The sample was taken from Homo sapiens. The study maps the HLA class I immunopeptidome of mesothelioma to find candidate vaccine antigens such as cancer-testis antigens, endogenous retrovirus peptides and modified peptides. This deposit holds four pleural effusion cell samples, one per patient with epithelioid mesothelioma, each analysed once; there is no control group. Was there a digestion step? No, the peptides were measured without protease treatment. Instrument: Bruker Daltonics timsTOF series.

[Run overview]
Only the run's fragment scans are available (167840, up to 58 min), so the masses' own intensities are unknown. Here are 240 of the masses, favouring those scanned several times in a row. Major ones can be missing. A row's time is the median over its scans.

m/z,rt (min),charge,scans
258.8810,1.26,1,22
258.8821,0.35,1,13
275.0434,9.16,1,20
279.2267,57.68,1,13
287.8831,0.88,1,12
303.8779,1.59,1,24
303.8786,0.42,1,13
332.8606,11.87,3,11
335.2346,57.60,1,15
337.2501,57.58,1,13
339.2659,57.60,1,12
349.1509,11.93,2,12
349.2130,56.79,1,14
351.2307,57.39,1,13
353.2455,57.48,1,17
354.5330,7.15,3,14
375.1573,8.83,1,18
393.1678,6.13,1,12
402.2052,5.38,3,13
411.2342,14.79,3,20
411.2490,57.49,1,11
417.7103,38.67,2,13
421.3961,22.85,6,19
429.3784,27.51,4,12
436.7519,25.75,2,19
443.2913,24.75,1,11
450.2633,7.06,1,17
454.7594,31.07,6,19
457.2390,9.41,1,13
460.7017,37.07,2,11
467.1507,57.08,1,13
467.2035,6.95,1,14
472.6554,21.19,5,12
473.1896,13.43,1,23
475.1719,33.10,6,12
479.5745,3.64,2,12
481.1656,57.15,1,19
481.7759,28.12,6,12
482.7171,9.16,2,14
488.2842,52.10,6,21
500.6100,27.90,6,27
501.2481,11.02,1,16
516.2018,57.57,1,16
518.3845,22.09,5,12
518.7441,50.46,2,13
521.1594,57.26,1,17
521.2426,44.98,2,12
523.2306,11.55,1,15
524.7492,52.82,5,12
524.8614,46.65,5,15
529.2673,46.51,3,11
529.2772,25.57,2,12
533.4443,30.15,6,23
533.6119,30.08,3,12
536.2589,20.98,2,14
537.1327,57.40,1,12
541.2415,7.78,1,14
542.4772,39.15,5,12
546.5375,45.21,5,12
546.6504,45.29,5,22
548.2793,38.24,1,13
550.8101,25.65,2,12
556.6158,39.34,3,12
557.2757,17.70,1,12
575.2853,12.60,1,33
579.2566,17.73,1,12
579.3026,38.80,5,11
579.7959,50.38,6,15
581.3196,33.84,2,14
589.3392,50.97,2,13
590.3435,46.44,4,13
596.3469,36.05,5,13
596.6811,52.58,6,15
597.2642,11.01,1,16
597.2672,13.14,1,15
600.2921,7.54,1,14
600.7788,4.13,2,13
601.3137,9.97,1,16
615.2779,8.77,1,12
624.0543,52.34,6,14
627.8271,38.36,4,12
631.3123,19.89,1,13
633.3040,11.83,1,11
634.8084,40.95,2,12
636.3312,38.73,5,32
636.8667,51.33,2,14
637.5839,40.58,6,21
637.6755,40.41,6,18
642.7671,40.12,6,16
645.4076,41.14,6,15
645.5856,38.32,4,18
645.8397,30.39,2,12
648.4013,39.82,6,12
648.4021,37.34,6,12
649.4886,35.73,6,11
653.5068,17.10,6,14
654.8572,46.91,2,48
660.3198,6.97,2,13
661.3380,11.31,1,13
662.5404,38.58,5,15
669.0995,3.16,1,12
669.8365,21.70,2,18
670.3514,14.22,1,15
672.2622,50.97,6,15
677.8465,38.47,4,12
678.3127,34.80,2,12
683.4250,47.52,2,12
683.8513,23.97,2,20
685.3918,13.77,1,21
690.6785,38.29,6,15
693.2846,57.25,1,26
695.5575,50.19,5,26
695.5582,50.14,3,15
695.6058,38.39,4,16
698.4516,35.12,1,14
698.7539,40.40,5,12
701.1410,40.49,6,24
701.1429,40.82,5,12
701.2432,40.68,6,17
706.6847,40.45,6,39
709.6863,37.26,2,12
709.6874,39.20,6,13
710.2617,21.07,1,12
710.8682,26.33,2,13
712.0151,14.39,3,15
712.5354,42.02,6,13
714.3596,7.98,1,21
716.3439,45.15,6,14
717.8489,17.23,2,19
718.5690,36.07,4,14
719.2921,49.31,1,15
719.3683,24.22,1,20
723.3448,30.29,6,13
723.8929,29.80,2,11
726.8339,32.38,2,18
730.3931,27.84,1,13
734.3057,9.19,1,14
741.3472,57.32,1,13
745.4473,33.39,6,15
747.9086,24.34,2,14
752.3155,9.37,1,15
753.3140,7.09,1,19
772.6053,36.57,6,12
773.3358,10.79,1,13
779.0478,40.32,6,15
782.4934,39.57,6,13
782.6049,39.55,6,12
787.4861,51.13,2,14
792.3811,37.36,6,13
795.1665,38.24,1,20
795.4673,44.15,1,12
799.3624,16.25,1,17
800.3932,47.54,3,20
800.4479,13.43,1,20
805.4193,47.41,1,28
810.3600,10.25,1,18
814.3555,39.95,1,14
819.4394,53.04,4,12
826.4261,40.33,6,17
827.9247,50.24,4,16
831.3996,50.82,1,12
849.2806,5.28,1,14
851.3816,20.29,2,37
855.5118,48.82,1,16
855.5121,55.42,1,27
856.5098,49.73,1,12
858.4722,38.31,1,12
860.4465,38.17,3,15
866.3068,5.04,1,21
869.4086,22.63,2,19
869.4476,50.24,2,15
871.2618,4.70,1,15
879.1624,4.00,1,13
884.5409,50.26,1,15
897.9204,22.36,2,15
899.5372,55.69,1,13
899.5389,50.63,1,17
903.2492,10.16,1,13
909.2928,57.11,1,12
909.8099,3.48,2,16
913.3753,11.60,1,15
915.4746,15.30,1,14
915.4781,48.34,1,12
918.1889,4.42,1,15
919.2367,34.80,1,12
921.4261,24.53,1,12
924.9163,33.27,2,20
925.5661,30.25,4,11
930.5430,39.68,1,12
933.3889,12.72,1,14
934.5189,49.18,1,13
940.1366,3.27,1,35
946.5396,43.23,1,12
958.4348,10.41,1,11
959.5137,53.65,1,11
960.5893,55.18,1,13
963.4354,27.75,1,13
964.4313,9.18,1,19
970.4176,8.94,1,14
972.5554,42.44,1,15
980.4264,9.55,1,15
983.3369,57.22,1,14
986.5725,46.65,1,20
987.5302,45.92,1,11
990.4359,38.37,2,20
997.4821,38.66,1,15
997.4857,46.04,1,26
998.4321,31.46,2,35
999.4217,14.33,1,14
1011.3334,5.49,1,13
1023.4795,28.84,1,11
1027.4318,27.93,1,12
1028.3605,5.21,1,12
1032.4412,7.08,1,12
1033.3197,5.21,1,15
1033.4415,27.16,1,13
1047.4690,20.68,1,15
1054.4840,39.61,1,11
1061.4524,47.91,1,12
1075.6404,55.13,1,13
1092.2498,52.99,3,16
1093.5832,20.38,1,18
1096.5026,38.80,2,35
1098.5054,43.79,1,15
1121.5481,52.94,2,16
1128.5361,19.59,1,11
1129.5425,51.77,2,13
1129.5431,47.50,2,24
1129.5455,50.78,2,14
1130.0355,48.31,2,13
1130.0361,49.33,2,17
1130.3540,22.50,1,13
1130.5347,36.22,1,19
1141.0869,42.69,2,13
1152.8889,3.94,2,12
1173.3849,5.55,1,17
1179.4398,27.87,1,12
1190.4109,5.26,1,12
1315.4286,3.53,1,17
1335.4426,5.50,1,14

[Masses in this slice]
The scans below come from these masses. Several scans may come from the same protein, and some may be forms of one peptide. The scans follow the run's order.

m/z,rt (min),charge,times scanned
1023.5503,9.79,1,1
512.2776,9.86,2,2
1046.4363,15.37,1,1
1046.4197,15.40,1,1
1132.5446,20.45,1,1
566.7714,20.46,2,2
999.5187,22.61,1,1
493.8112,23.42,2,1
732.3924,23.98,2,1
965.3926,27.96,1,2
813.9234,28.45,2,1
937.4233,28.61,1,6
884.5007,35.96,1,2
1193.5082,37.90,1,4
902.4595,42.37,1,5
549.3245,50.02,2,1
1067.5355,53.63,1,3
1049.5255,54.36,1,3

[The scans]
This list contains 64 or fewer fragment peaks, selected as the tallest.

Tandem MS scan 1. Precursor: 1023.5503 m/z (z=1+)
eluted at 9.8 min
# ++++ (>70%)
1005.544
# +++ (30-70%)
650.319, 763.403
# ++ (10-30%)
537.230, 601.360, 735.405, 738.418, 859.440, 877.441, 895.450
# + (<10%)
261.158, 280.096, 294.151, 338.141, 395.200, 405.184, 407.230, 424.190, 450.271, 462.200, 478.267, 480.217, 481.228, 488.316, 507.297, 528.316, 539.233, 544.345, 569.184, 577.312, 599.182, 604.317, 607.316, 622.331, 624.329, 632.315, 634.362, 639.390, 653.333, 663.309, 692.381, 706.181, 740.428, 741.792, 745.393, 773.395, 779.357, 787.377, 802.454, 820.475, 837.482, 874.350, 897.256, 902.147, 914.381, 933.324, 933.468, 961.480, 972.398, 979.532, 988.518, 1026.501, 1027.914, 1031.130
Assignment: EGVHGGLINK (confidence 99%)
Source protein: Profilin-1 (PFN1, P07737)
Interpreted peaks: {"261.158": "y2", "544.345": "y5", "601.360": "y6", "738.418": "y7", "837.482": "y8", "480.217": "b5", "537.230": "b6", "650.319": "b7", "763.403": "b8", "877.441": "b9", "820.475": "y8-NH3", "462.200": "b5-H2O", "632.315": "b7-H2O", "745.393": "b8-H2O", "859.440": "b9-H2O", "622.331": "a7", "735.405": "a8", "1005.544": "precursor-H2O", "294.151": "int(GVH)", "481.228": "b5 isotope"}

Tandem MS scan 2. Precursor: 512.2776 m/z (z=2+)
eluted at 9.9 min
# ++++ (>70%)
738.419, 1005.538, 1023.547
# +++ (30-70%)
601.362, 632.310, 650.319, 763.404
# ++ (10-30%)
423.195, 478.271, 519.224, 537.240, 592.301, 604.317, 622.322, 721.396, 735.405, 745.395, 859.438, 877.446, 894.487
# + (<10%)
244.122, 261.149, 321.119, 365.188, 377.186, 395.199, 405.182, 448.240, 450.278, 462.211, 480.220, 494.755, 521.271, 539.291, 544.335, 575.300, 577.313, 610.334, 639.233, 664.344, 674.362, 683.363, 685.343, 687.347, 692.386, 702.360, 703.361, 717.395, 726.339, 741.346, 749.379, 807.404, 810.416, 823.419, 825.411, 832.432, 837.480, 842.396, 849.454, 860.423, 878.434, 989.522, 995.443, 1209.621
Same neutral mass as scan 1, at another charge and at about the same time. Shared peaks include scan 1's b6, b7, b8, b9, y5, y6, y7 and y8.
Assignment: EGVHGGLINK (confidence 99%)
Source protein: Profilin-1 (PFN1, P07737)
Interpreted peaks: {"261.149": "y2", "544.335": "y5", "601.362": "y6", "738.419": "y7", "837.480": "y8", "894.487": "y9", "423.195": "b4", "480.220": "b5", "537.240": "b6", "650.319": "b7", "763.404": "b8", "877.446": "b9", "244.122": "y2-NH3", "721.396": "y7-NH3", "405.182": "b4-H2O", "462.211": "b5-H2O", "519.224": "b6-H2O", "632.310": "b7-H2O", "745.395": "b8-H2O", "859.438": "b9-H2O", "860.423": "b9-NH3", "395.199": "a4", "622.322": "a7", "735.405": "a8", "849.454": "a9", "1023.547": "precursor", "365.188": "int(HGGL)"}

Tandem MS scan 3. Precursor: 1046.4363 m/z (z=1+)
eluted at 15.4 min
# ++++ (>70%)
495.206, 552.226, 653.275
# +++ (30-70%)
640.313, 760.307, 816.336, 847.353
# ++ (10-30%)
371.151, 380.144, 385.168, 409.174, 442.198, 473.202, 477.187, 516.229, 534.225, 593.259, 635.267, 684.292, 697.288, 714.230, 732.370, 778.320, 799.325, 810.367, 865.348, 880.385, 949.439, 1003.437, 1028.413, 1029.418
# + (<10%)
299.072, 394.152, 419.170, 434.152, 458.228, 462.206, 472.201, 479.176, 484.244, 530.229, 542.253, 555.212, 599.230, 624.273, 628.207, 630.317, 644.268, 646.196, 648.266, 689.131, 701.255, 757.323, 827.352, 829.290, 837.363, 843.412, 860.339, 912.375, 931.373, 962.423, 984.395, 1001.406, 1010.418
Assignment: TEYTGPESY (confidence 90%)
Source protein: Inositol 1,4,5-trisphosphate-gated calcium channel ITPR2 (ITPR2, Q14571) (or a close relative)
Interpreted peaks: {"653.275": "y6", "816.336": "y7", "495.206": "b4", "552.226": "b5", "778.320": "b7", "865.348": "b8", "380.144": "y3-H2O", "477.187": "y4-H2O", "635.267": "y6-H2O", "760.307": "b7-H2O", "837.363": "a8", "1028.413": "precursor-H2O", "371.151": "int(GPES)", "385.168": "int(TGPE)", "394.152": "int(EYT)"}

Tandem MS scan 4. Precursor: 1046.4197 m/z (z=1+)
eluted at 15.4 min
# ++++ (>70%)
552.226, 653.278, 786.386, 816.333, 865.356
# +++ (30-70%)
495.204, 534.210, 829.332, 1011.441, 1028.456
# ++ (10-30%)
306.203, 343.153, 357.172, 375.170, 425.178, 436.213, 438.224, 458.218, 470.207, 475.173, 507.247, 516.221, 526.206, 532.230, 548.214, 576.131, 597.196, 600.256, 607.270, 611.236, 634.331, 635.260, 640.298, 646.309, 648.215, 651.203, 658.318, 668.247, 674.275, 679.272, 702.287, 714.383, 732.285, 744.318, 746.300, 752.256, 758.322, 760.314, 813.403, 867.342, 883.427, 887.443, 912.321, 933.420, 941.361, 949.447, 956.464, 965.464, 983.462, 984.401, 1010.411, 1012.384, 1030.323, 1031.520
The same precursor as scan 3 and at about the same time. Recurring here: that scan's b4, b5, b8, y6 and y7.
Assignment: TEYTGPESY (confidence 99%)
Source protein: Inositol 1,4,5-trisphosphate-gated calcium channel ITPR2 (ITPR2, Q14571) (or a close relative)
Interpreted peaks: {"653.278": "y6", "816.333": "y7", "495.204": "b4", "552.226": "b5", "865.356": "b8", "635.260": "y6-H2O", "534.210": "b5-H2O", "760.314": "b7-H2O"}

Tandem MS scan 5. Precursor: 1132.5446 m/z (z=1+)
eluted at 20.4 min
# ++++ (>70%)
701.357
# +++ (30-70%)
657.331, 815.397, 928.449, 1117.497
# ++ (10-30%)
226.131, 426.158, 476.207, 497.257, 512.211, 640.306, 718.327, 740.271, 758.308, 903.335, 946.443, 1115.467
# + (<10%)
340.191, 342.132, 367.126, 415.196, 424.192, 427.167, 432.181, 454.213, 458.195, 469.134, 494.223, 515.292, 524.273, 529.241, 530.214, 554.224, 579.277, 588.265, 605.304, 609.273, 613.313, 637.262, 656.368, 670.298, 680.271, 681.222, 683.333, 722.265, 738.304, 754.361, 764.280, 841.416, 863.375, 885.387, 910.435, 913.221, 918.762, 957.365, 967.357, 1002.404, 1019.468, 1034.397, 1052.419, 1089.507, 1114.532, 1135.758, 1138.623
Assignment: SVMNPKPSSW (confidence 99%)
Source protein: WW domain-containing transcription regulator protein 1 (WWTR1, Q9GZV5)
Interpreted peaks: {"476.207": "y4", "701.357": "y6", "815.397": "y7", "946.443": "y8", "432.181": "b4", "529.241": "b5", "657.331": "b6", "841.416": "b8", "928.449": "b9", "458.195": "y4-H2O", "683.333": "y6-H2O", "512.211": "b5-NH3", "640.306": "b6-NH3", "910.435": "b9-H2O", "1114.532": "precursor-H2O", "340.191": "int(NPK)"}

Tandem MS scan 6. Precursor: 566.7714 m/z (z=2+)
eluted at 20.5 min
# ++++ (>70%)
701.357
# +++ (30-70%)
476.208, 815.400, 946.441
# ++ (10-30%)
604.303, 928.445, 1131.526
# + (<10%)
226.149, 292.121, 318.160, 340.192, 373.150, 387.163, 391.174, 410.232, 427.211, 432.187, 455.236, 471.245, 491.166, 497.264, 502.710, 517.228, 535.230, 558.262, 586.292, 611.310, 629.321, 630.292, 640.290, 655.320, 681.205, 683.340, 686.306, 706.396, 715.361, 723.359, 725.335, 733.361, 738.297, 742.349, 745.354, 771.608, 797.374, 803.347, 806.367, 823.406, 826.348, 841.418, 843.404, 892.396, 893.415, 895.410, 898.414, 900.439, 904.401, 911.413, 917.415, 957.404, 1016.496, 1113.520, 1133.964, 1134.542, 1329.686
Same neutral mass as scan 5, in a different charge state and at about the same time. The peaks in common include that scan's b4, b8, b9, y4, y6, y7 and y8.
Assignment: SVMNPKPSSW (confidence 99%)
Source protein: WW domain-containing transcription regulator protein 1 (WWTR1, Q9GZV5)
Interpreted peaks: {"292.121": "y2", "476.208": "y4", "604.303": "y5", "701.357": "y6", "815.400": "y7", "946.441": "y8", "432.187": "b4", "841.418": "b8", "928.445": "b9", "586.292": "y5-H2O", "683.340": "y6-H2O", "797.374": "y7-H2O", "823.406": "b8-H2O", "911.413": "b9-NH3", "558.262": "precursor-NH3^2", "226.149": "int(PK)", "340.192": "int(NPK)", "410.232": "int(PKPS)", "497.264": "int(PKPSS)"}

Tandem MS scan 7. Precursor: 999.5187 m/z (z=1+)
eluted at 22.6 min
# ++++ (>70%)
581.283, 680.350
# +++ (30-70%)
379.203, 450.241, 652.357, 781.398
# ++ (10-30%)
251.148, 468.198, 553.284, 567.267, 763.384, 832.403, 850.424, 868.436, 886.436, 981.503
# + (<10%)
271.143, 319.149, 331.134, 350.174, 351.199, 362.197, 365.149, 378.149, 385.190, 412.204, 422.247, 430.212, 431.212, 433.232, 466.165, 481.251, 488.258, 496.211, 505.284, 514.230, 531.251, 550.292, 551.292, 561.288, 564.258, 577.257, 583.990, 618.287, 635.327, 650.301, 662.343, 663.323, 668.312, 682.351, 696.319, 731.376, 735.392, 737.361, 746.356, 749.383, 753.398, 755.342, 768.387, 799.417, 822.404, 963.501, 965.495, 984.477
Assignment: IHQAMVTSL (confidence 99%)
Source protein: Kinesin-like protein KIF2A (KIF2A, O00139)
Interpreted peaks: {"550.292": "y5", "749.383": "y7", "886.436": "y8", "251.148": "b2", "379.203": "b3", "450.241": "b4", "581.283": "b5", "680.350": "b6", "781.398": "b7", "868.436": "b8", "731.376": "y7-H2O", "564.258": "b5-NH3", "662.343": "b6-H2O", "663.323": "b6-NH3", "763.384": "b7-H2O", "850.424": "b8-H2O", "422.247": "a4", "553.284": "a5", "652.357": "a6", "753.398": "a7", "981.503": "precursor-H2O", "430.212": "int(QAMV)", "468.198": "int(HQAM)"}

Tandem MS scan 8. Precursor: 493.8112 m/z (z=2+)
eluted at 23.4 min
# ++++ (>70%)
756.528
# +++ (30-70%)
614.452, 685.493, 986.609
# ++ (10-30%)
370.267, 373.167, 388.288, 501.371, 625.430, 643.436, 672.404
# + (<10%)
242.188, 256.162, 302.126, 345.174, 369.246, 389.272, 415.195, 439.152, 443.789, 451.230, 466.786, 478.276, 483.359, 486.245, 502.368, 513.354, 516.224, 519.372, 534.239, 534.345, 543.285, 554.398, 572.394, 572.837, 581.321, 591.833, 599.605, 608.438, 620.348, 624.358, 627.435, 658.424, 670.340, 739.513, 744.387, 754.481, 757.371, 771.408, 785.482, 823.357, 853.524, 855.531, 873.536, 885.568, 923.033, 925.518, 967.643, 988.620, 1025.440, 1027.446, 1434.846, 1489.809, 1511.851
Assignment: TEAALLKKL (confidence 99%)
Source protein: Inositol 1,4,5-trisphosphate-gated calcium channel ITPR2 (ITPR2, Q14571)
Interpreted peaks: {"388.288": "y3", "501.371": "y4", "614.452": "y5", "685.493": "y6", "756.528": "y7", "885.568": "y8", "302.126": "b3", "373.167": "b4", "486.245": "b5", "855.531": "b8", "242.188": "y2-H2O", "483.359": "y4-H2O", "739.513": "y7-NH3", "581.321": "b6-H2O", "345.174": "a4", "986.609": "precursor", "256.162": "int(AAL)", "369.246": "int(AALL)", "502.368": "y4 isotope"}

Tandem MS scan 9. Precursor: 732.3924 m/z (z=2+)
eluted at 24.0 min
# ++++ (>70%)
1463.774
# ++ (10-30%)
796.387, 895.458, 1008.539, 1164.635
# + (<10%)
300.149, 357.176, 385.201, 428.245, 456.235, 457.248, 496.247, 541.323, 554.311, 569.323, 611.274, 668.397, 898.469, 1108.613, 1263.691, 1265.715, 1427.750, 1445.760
Assignment: AEVGVLVGKDRSSF (confidence 99%)
Source protein: Profilin-1 (PFN1, P07737)
Interpreted peaks: {"496.247": "y4", "611.274": "y5", "796.387": "y7", "895.458": "y8", "1008.539": "y9", "554.311": "y10^2", "1164.635": "y11", "1263.691": "y12", "300.149": "b3", "357.176": "b4", "456.235": "b5", "569.323": "b6", "668.397": "b7", "428.245": "a5", "541.323": "a6", "1463.774": "precursor", "385.201": "int(EVGV)", "457.248": "int(GKDR)"}

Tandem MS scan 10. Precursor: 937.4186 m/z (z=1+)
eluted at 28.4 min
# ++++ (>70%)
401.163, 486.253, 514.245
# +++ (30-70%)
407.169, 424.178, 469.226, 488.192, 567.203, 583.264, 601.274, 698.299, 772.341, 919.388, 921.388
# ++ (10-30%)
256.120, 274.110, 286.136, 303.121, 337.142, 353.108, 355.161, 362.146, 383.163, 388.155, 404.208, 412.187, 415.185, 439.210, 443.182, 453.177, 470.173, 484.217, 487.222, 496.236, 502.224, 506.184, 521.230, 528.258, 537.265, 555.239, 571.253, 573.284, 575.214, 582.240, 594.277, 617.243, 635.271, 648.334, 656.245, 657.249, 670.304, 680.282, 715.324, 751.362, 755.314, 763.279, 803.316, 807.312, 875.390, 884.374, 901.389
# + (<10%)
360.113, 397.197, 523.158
Assignment: GEVDISNGF (confidence 99%)
Source protein: Ubiquitin carboxyl-terminal hydrolase 16 (USP16, Q9Y5T5)
Interpreted peaks: {"337.142": "y3", "424.178": "y4", "537.265": "y5", "751.362": "y7", "286.136": "b3", "401.163": "b4", "514.245": "b5", "601.274": "b6", "715.324": "b7", "772.341": "b8", "635.271": "y6-NH3", "496.236": "b5-H2O", "583.264": "b6-H2O", "698.299": "b7-NH3", "755.314": "b8-NH3", "486.253": "a5", "573.284": "a6", "919.388": "precursor-H2O"}

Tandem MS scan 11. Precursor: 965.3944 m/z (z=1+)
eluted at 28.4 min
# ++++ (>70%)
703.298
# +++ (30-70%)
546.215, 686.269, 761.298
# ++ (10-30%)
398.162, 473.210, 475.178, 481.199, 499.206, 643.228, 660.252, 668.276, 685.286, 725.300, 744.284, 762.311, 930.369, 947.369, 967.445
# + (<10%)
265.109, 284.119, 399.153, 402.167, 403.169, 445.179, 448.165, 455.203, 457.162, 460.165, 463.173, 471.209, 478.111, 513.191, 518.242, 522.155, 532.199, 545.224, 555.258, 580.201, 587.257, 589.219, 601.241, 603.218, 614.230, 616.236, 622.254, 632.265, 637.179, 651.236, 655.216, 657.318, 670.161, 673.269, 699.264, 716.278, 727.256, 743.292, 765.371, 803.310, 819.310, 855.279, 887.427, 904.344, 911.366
Assignment: FDPDANTW (confidence 99%)
Source protein: Kelch-like protein 20 (KLHL20, Q9Y2M5)
Interpreted peaks: {"703.298": "y6", "475.178": "b4", "546.215": "b5", "660.252": "b6", "761.298": "b7", "402.167": "y3-H2O", "473.210": "y4-H2O", "589.219": "y5-NH3", "685.286": "y6-H2O", "686.269": "y6-NH3", "643.228": "b6-NH3", "743.292": "b7-H2O", "632.265": "a6", "284.119": "int(PDA)", "398.162": "int(PDAN)", "399.153": "int(DPDA)", "499.206": "int(PDANT)", "762.311": "b7 isotope"}

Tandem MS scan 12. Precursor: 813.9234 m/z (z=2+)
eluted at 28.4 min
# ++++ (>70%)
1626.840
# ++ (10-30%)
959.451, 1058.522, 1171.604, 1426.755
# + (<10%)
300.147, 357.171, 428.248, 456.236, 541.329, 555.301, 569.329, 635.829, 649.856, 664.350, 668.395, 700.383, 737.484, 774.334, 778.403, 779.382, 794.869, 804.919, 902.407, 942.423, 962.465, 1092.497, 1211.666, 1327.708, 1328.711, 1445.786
Relative to scan 9, the neutral mass is about 163.06 Da heavier. The peaks in common include scan 9's b3, b4, b5, b6 and b7. Moved by the same mass, divided by the ion's charge: scan 9's y5 to 774.334 (y6 here), y7 to 959.451 (y8 here), y8 to 1058.522 (y9 here), y9 to 1171.604 (y10 here), y10^2 to 635.829 (y11^2 here).
Assignment: AEVGVLVGKDRSSFY (confidence 99%)
Source protein: Profilin-1 (PFN1, P07737)
Interpreted peaks: {"774.334": "y6", "902.407": "y7", "959.451": "y8", "1058.522": "y9", "1171.604": "y10", "635.829": "y11^2", "1327.708": "y12", "664.350": "y12^2", "1426.755": "y13", "778.403": "y14^2", "300.147": "b3", "357.171": "b4", "456.236": "b5", "569.329": "b6", "668.395": "b7", "1211.666": "b12", "649.856": "b13^2", "1445.786": "b14", "942.423": "y8-NH3", "428.248": "a5", "541.329": "a6", "804.919": "precursor-H2O^2", "1626.840": "precursor", "1328.711": "y12 isotope"}

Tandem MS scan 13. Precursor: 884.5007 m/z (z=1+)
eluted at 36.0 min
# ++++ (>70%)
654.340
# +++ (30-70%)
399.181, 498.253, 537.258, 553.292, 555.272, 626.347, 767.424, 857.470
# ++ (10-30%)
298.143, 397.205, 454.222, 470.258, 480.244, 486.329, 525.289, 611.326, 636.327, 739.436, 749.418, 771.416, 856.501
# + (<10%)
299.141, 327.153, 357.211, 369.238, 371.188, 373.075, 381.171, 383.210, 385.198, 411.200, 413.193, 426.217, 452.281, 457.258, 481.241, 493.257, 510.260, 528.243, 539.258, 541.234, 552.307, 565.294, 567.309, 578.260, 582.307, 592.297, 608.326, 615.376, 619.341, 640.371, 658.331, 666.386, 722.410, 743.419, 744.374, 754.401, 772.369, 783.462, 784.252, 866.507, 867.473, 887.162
Assignment: TPAEVGVLV (confidence 99%)
Source protein: Profilin-1 (PFN1, P07737)
Interpreted peaks: {"486.329": "y5", "615.376": "y6", "783.462": "y8", "399.181": "b4", "498.253": "b5", "555.272": "b6", "654.340": "b7", "767.424": "b8", "381.171": "b4-H2O", "480.244": "b5-H2O", "537.258": "b6-H2O", "636.327": "b7-H2O", "749.418": "b8-H2O", "371.188": "a4", "470.258": "a5", "626.347": "a7", "739.436": "a8", "866.507": "precursor-H2O", "867.473": "precursor-NH3", "298.143": "int(PAE)", "397.205": "int(PAEV)", "454.222": "int(PAEVG)", "553.292": "int(PAEVGV)", "299.141": "int(PAE) isotope", "481.241": "b5-H2O isotope"}

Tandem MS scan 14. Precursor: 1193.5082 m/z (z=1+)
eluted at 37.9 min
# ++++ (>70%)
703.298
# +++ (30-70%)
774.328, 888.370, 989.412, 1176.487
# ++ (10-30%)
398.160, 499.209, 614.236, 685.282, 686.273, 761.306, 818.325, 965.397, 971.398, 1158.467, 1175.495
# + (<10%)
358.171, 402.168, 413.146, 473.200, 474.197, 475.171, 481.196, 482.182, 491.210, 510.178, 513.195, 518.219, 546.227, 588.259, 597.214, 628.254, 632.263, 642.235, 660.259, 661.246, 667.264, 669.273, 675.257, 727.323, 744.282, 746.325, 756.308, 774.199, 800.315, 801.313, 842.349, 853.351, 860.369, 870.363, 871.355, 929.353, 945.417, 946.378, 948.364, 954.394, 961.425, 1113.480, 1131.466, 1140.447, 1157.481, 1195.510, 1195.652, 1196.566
Against scan 11, the neutral mass is about 228.11 Da heavier. Shifted by that mass: that scan's b4 to 703.298 (b6 here), b5 to 774.328 (b7 here), b6 to 888.370 (b8 here), b7 to 989.412 (b9 here).
Assignment: EVFDPDANTW (confidence 99%)
Source protein: Kelch-like protein 20 (KLHL20, Q9Y2M5)
Interpreted peaks: {"818.325": "y7", "965.397": "y8", "491.210": "b4", "588.259": "b5", "703.298": "b6", "774.328": "b7", "888.370": "b8", "989.412": "b9", "686.273": "y6-NH3", "800.315": "y7-H2O", "801.313": "y7-NH3", "948.364": "y8-NH3", "685.282": "b6-H2O", "756.308": "b7-H2O", "870.363": "b8-H2O", "871.355": "b8-NH3", "971.398": "b9-H2O", "746.325": "a7", "860.369": "a8", "961.425": "a9", "1175.495": "precursor-H2O", "1176.487": "precursor-NH3", "398.160": "int(PDAN)", "499.209": "int(PDANT)"}

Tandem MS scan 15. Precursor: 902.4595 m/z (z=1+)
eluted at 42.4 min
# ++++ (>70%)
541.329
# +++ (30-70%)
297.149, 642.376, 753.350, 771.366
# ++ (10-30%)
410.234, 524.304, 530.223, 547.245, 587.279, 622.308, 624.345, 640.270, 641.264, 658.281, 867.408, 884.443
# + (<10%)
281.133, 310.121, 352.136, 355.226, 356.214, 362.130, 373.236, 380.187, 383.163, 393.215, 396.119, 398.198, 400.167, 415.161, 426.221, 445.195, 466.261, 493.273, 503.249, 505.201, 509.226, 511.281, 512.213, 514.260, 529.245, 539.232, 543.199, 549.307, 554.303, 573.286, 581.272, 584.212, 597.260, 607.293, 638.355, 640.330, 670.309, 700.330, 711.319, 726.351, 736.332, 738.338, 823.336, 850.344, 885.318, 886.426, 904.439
Assignment: METPAQLL (confidence 99%)
Source protein: Immunoglobulin kappa variable 3D-20 (IGKV3D-20, A0A0C4DH25) (or a close relative)
Interpreted peaks: {"541.329": "y5", "642.376": "y6", "530.223": "b5", "658.281": "b6", "771.366": "b7", "355.226": "y3-H2O", "524.304": "y5-NH3", "512.213": "b5-H2O", "640.270": "b6-H2O", "753.350": "b7-H2O", "884.443": "precursor-H2O", "297.149": "int(PAQ)", "398.198": "int(TPAQ)", "410.234": "int(PAQL)"}

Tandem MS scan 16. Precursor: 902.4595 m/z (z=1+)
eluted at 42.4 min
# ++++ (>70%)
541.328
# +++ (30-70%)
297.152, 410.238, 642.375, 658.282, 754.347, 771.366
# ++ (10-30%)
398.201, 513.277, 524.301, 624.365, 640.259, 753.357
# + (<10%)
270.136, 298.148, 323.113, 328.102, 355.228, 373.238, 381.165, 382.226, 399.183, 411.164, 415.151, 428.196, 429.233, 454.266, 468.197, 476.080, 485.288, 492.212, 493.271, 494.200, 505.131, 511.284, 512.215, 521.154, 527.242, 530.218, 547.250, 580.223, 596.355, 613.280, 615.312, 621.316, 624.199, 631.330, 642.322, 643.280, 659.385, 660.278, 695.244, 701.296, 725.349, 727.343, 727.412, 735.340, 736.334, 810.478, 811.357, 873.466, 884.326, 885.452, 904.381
The same precursor as scan 15 and at about the same time. The peaks in common include scan 15's b5, b6, b7, y5 and y6.
Assignment: METPAQLL (confidence 99%)
Source protein: Immunoglobulin kappa variable 3D-20 (IGKV3D-20, A0A0C4DH25) (or a close relative)
Interpreted peaks: {"373.238": "y3", "541.328": "y5", "642.375": "y6", "530.218": "b5", "658.282": "b6", "771.366": "b7", "355.228": "y3-H2O", "524.301": "y5-NH3", "624.365": "y6-H2O", "512.215": "b5-H2O", "640.259": "b6-H2O", "753.357": "b7-H2O", "754.347": "b7-NH3", "885.452": "precursor-NH3", "297.152": "int(PAQ)", "398.201": "int(TPAQ)", "399.183": "int(ETPA)", "410.238": "int(PAQL)"}

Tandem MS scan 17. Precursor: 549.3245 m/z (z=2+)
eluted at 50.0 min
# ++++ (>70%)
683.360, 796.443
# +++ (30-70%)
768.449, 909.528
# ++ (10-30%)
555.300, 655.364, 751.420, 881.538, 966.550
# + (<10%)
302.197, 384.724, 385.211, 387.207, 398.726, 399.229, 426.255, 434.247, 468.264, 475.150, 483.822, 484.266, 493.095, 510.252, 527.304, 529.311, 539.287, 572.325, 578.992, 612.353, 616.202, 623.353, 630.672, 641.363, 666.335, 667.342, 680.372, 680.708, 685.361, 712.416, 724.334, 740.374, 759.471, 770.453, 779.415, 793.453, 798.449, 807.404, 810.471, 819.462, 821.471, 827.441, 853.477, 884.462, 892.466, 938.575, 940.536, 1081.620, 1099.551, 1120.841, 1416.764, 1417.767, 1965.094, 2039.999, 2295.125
Assignment: MRVPAQLLGL (confidence 99%)
Source protein: Immunoglobulin kappa variable 1-5 (IGKV1-5, P01602) (or a close relative)
Interpreted peaks: {"387.207": "b3", "484.266": "b4", "555.300": "b5", "683.360": "b6", "796.443": "b7", "398.726": "b7^2", "909.528": "b8", "966.550": "b9", "666.335": "b6-NH3", "779.415": "b7-NH3", "527.304": "a5", "655.364": "a6", "768.449": "a7", "881.538": "a8"}

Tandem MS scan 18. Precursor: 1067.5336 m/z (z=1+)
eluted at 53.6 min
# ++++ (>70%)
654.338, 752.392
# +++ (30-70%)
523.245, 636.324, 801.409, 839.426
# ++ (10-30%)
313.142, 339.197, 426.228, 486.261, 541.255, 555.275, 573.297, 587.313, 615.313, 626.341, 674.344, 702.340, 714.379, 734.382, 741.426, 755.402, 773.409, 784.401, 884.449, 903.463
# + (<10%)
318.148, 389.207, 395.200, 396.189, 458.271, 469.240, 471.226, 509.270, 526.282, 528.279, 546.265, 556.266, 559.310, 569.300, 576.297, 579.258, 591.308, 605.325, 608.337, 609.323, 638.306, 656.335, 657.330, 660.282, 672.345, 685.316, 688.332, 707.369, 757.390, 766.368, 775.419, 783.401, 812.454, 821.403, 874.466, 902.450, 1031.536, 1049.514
Assignment: EVSPQLFTF (confidence 99%)
Source protein: Kinesin-like protein KIF2A (KIF2A, O00139)
Interpreted peaks: {"752.392": "y6", "839.426": "y7", "541.255": "b5", "654.338": "b6", "801.409": "b7", "902.450": "b8", "396.189": "y3-H2O", "509.270": "y4-H2O", "638.306": "y5-NH3", "734.382": "y6-H2O", "821.403": "y7-H2O", "523.245": "b5-H2O", "636.324": "b6-H2O", "783.401": "b7-H2O", "884.449": "b8-H2O", "626.341": "a6", "773.409": "a7", "874.466": "a8", "1049.514": "precursor-H2O", "313.142": "int(SPQ)", "339.197": "int(PQL)", "426.228": "int(SPQL)", "486.261": "int(PQLF)", "587.313": "int(PQLFT)"}

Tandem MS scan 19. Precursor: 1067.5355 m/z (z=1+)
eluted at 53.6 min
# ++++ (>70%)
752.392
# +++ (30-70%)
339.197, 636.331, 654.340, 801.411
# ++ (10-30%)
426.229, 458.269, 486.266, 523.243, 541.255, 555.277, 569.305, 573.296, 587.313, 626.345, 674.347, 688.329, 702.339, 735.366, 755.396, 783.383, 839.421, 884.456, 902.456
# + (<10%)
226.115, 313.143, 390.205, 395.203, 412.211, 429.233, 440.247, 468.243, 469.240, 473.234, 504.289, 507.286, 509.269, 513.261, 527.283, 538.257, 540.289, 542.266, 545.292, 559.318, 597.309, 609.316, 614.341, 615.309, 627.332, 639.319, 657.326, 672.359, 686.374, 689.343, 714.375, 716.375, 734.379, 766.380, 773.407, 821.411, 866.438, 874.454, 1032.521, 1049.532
The same precursor as scan 18 and at about the same time. Shared peaks include scan 18's b5, b6, b7, b8, y6 and y7.
Assignment: EVSPQLFTF (confidence 99%)
Source protein: Kinesin-like protein KIF2A (KIF2A, O00139)
Interpreted peaks: {"527.283": "y4", "752.392": "y6", "839.421": "y7", "541.255": "b5", "654.340": "b6", "801.411": "b7", "902.456": "b8", "509.269": "y4-H2O", "734.379": "y6-H2O", "735.366": "y6-NH3", "821.411": "y7-H2O", "523.243": "b5-H2O", "636.331": "b6-H2O", "513.261": "a5", "626.345": "a6", "773.407": "a7", "874.454": "a8", "1049.532": "precursor-H2O", "226.115": "int(PQ)", "313.143": "int(SPQ)", "339.197": "int(PQL)", "412.211": "int(VSPQ)", "426.229": "int(SPQL)", "486.266": "int(PQLF)", "587.313": "int(PQLFT)", "542.266": "b5 isotope"}

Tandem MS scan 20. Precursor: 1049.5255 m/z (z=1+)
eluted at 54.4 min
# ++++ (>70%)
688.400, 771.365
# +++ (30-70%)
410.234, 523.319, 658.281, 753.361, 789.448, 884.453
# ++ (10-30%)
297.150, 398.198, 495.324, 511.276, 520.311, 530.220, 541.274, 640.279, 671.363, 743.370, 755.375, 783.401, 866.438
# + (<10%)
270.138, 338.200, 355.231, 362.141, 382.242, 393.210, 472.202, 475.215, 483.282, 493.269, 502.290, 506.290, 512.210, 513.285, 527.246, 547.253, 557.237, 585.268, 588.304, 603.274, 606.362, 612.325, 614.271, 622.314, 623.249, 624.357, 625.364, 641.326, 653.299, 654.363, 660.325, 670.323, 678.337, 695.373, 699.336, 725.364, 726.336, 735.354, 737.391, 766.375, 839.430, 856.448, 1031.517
Relative to scan 15, this peptide measures about 147.07 Da heavier. The peaks in common include that scan's b5, b6 and b7. Shifted by that mass: scan 15's y5 to 688.400 (y6 here), y6 to 789.448 (y7 here).
Assignment: METPAQLLF (confidence 99%)
Source protein: Immunoglobulin kappa variable 3D-20 (IGKV3D-20, A0A0C4DH25) (or a close relative)
Interpreted peaks: {"520.311": "y4", "688.400": "y6", "789.448": "y7", "362.141": "b3", "530.220": "b5", "658.281": "b6", "771.365": "b7", "884.453": "b8", "671.363": "y6-NH3", "512.210": "b5-H2O", "640.279": "b6-H2O", "753.361": "b7-H2O", "866.438": "b8-H2O", "743.370": "a7", "856.448": "a8", "1031.517": "precursor-H2O", "297.150": "int(PAQ)", "355.231": "int(QLL)", "398.198": "int(TPAQ)", "410.234": "int(PAQL)", "523.319": "int(PAQLL)"}

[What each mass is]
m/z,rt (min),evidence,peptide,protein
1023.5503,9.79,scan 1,EGVHGGLINK,PFN1
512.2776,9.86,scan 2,EGVHGGLINK,PFN1
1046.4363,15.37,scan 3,TEYTGPESY,ITPR2 (or a close relative)
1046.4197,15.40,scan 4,TEYTGPESY,ITPR2 (or a close relative)
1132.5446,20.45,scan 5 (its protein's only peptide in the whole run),SVMNPKPSSW,WWTR1 (rests on one peptide)
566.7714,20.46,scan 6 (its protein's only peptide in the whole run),SVMNPKPSSW,WWTR1 (rests on one peptide)
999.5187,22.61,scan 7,IHQAMVTSL,KIF2A
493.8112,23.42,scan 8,TEAALLKKL,ITPR2
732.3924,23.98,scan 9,AEVGVLVGKDRSSF,PFN1
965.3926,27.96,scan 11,FDPDANTW,KLHL20
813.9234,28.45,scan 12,AEVGVLVGKDRSSFY,PFN1
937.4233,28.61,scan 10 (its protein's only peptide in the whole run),GEVDISNGF,USP16 (rests on one peptide)
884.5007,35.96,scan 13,TPAEVGVLV,PFN1
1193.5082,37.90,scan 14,EVFDPDANTW,KLHL20
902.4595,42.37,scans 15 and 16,METPAQLL,IGKV3D-20 (or a close relative)
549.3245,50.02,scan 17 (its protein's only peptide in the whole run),MRVPAQLLGL,IGKV1-5 (or a close relative) (rests on one peptide)
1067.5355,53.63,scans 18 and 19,EVSPQLFTF,KIF2A
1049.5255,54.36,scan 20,METPAQLLF,IGKV3D-20 (or a close relative)

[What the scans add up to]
- Scans 1, 2, 9, 12 and 13: 4 peptides of Profilin-1 (PFN1, P07737). These scans cover residues 44-60 and 117-126 of its 140 residues.
- Scans 3, 4 and 8: 2 peptides of Inositol 1,4,5-trisphosphate-gated calcium channel ITPR2 (ITPR2, Q14571). These scans cover residues 84-92 and 2605-2613 of its 2701 residues. 1 of the peptides could also come from a close relative.
- Scans 7, 18 and 19: 2 peptides of Kinesin-like protein KIF2A (KIF2A, O00139). These scans cover residues 24-32 and 602-610 of its 706 residues.
- Scans 11 and 14: 2 peptides of Kelch-like protein 20 (KLHL20, Q9Y2M5). These scans cover residues 572-581 of its 609 residues.
- Scans 15, 16 and 20: 2 peptides of Immunoglobulin kappa variable 3D-20 (IGKV3D-20, A0A0C4DH25). These scans cover residues 1-9 of its 116 residues. Each could also come from a close relative.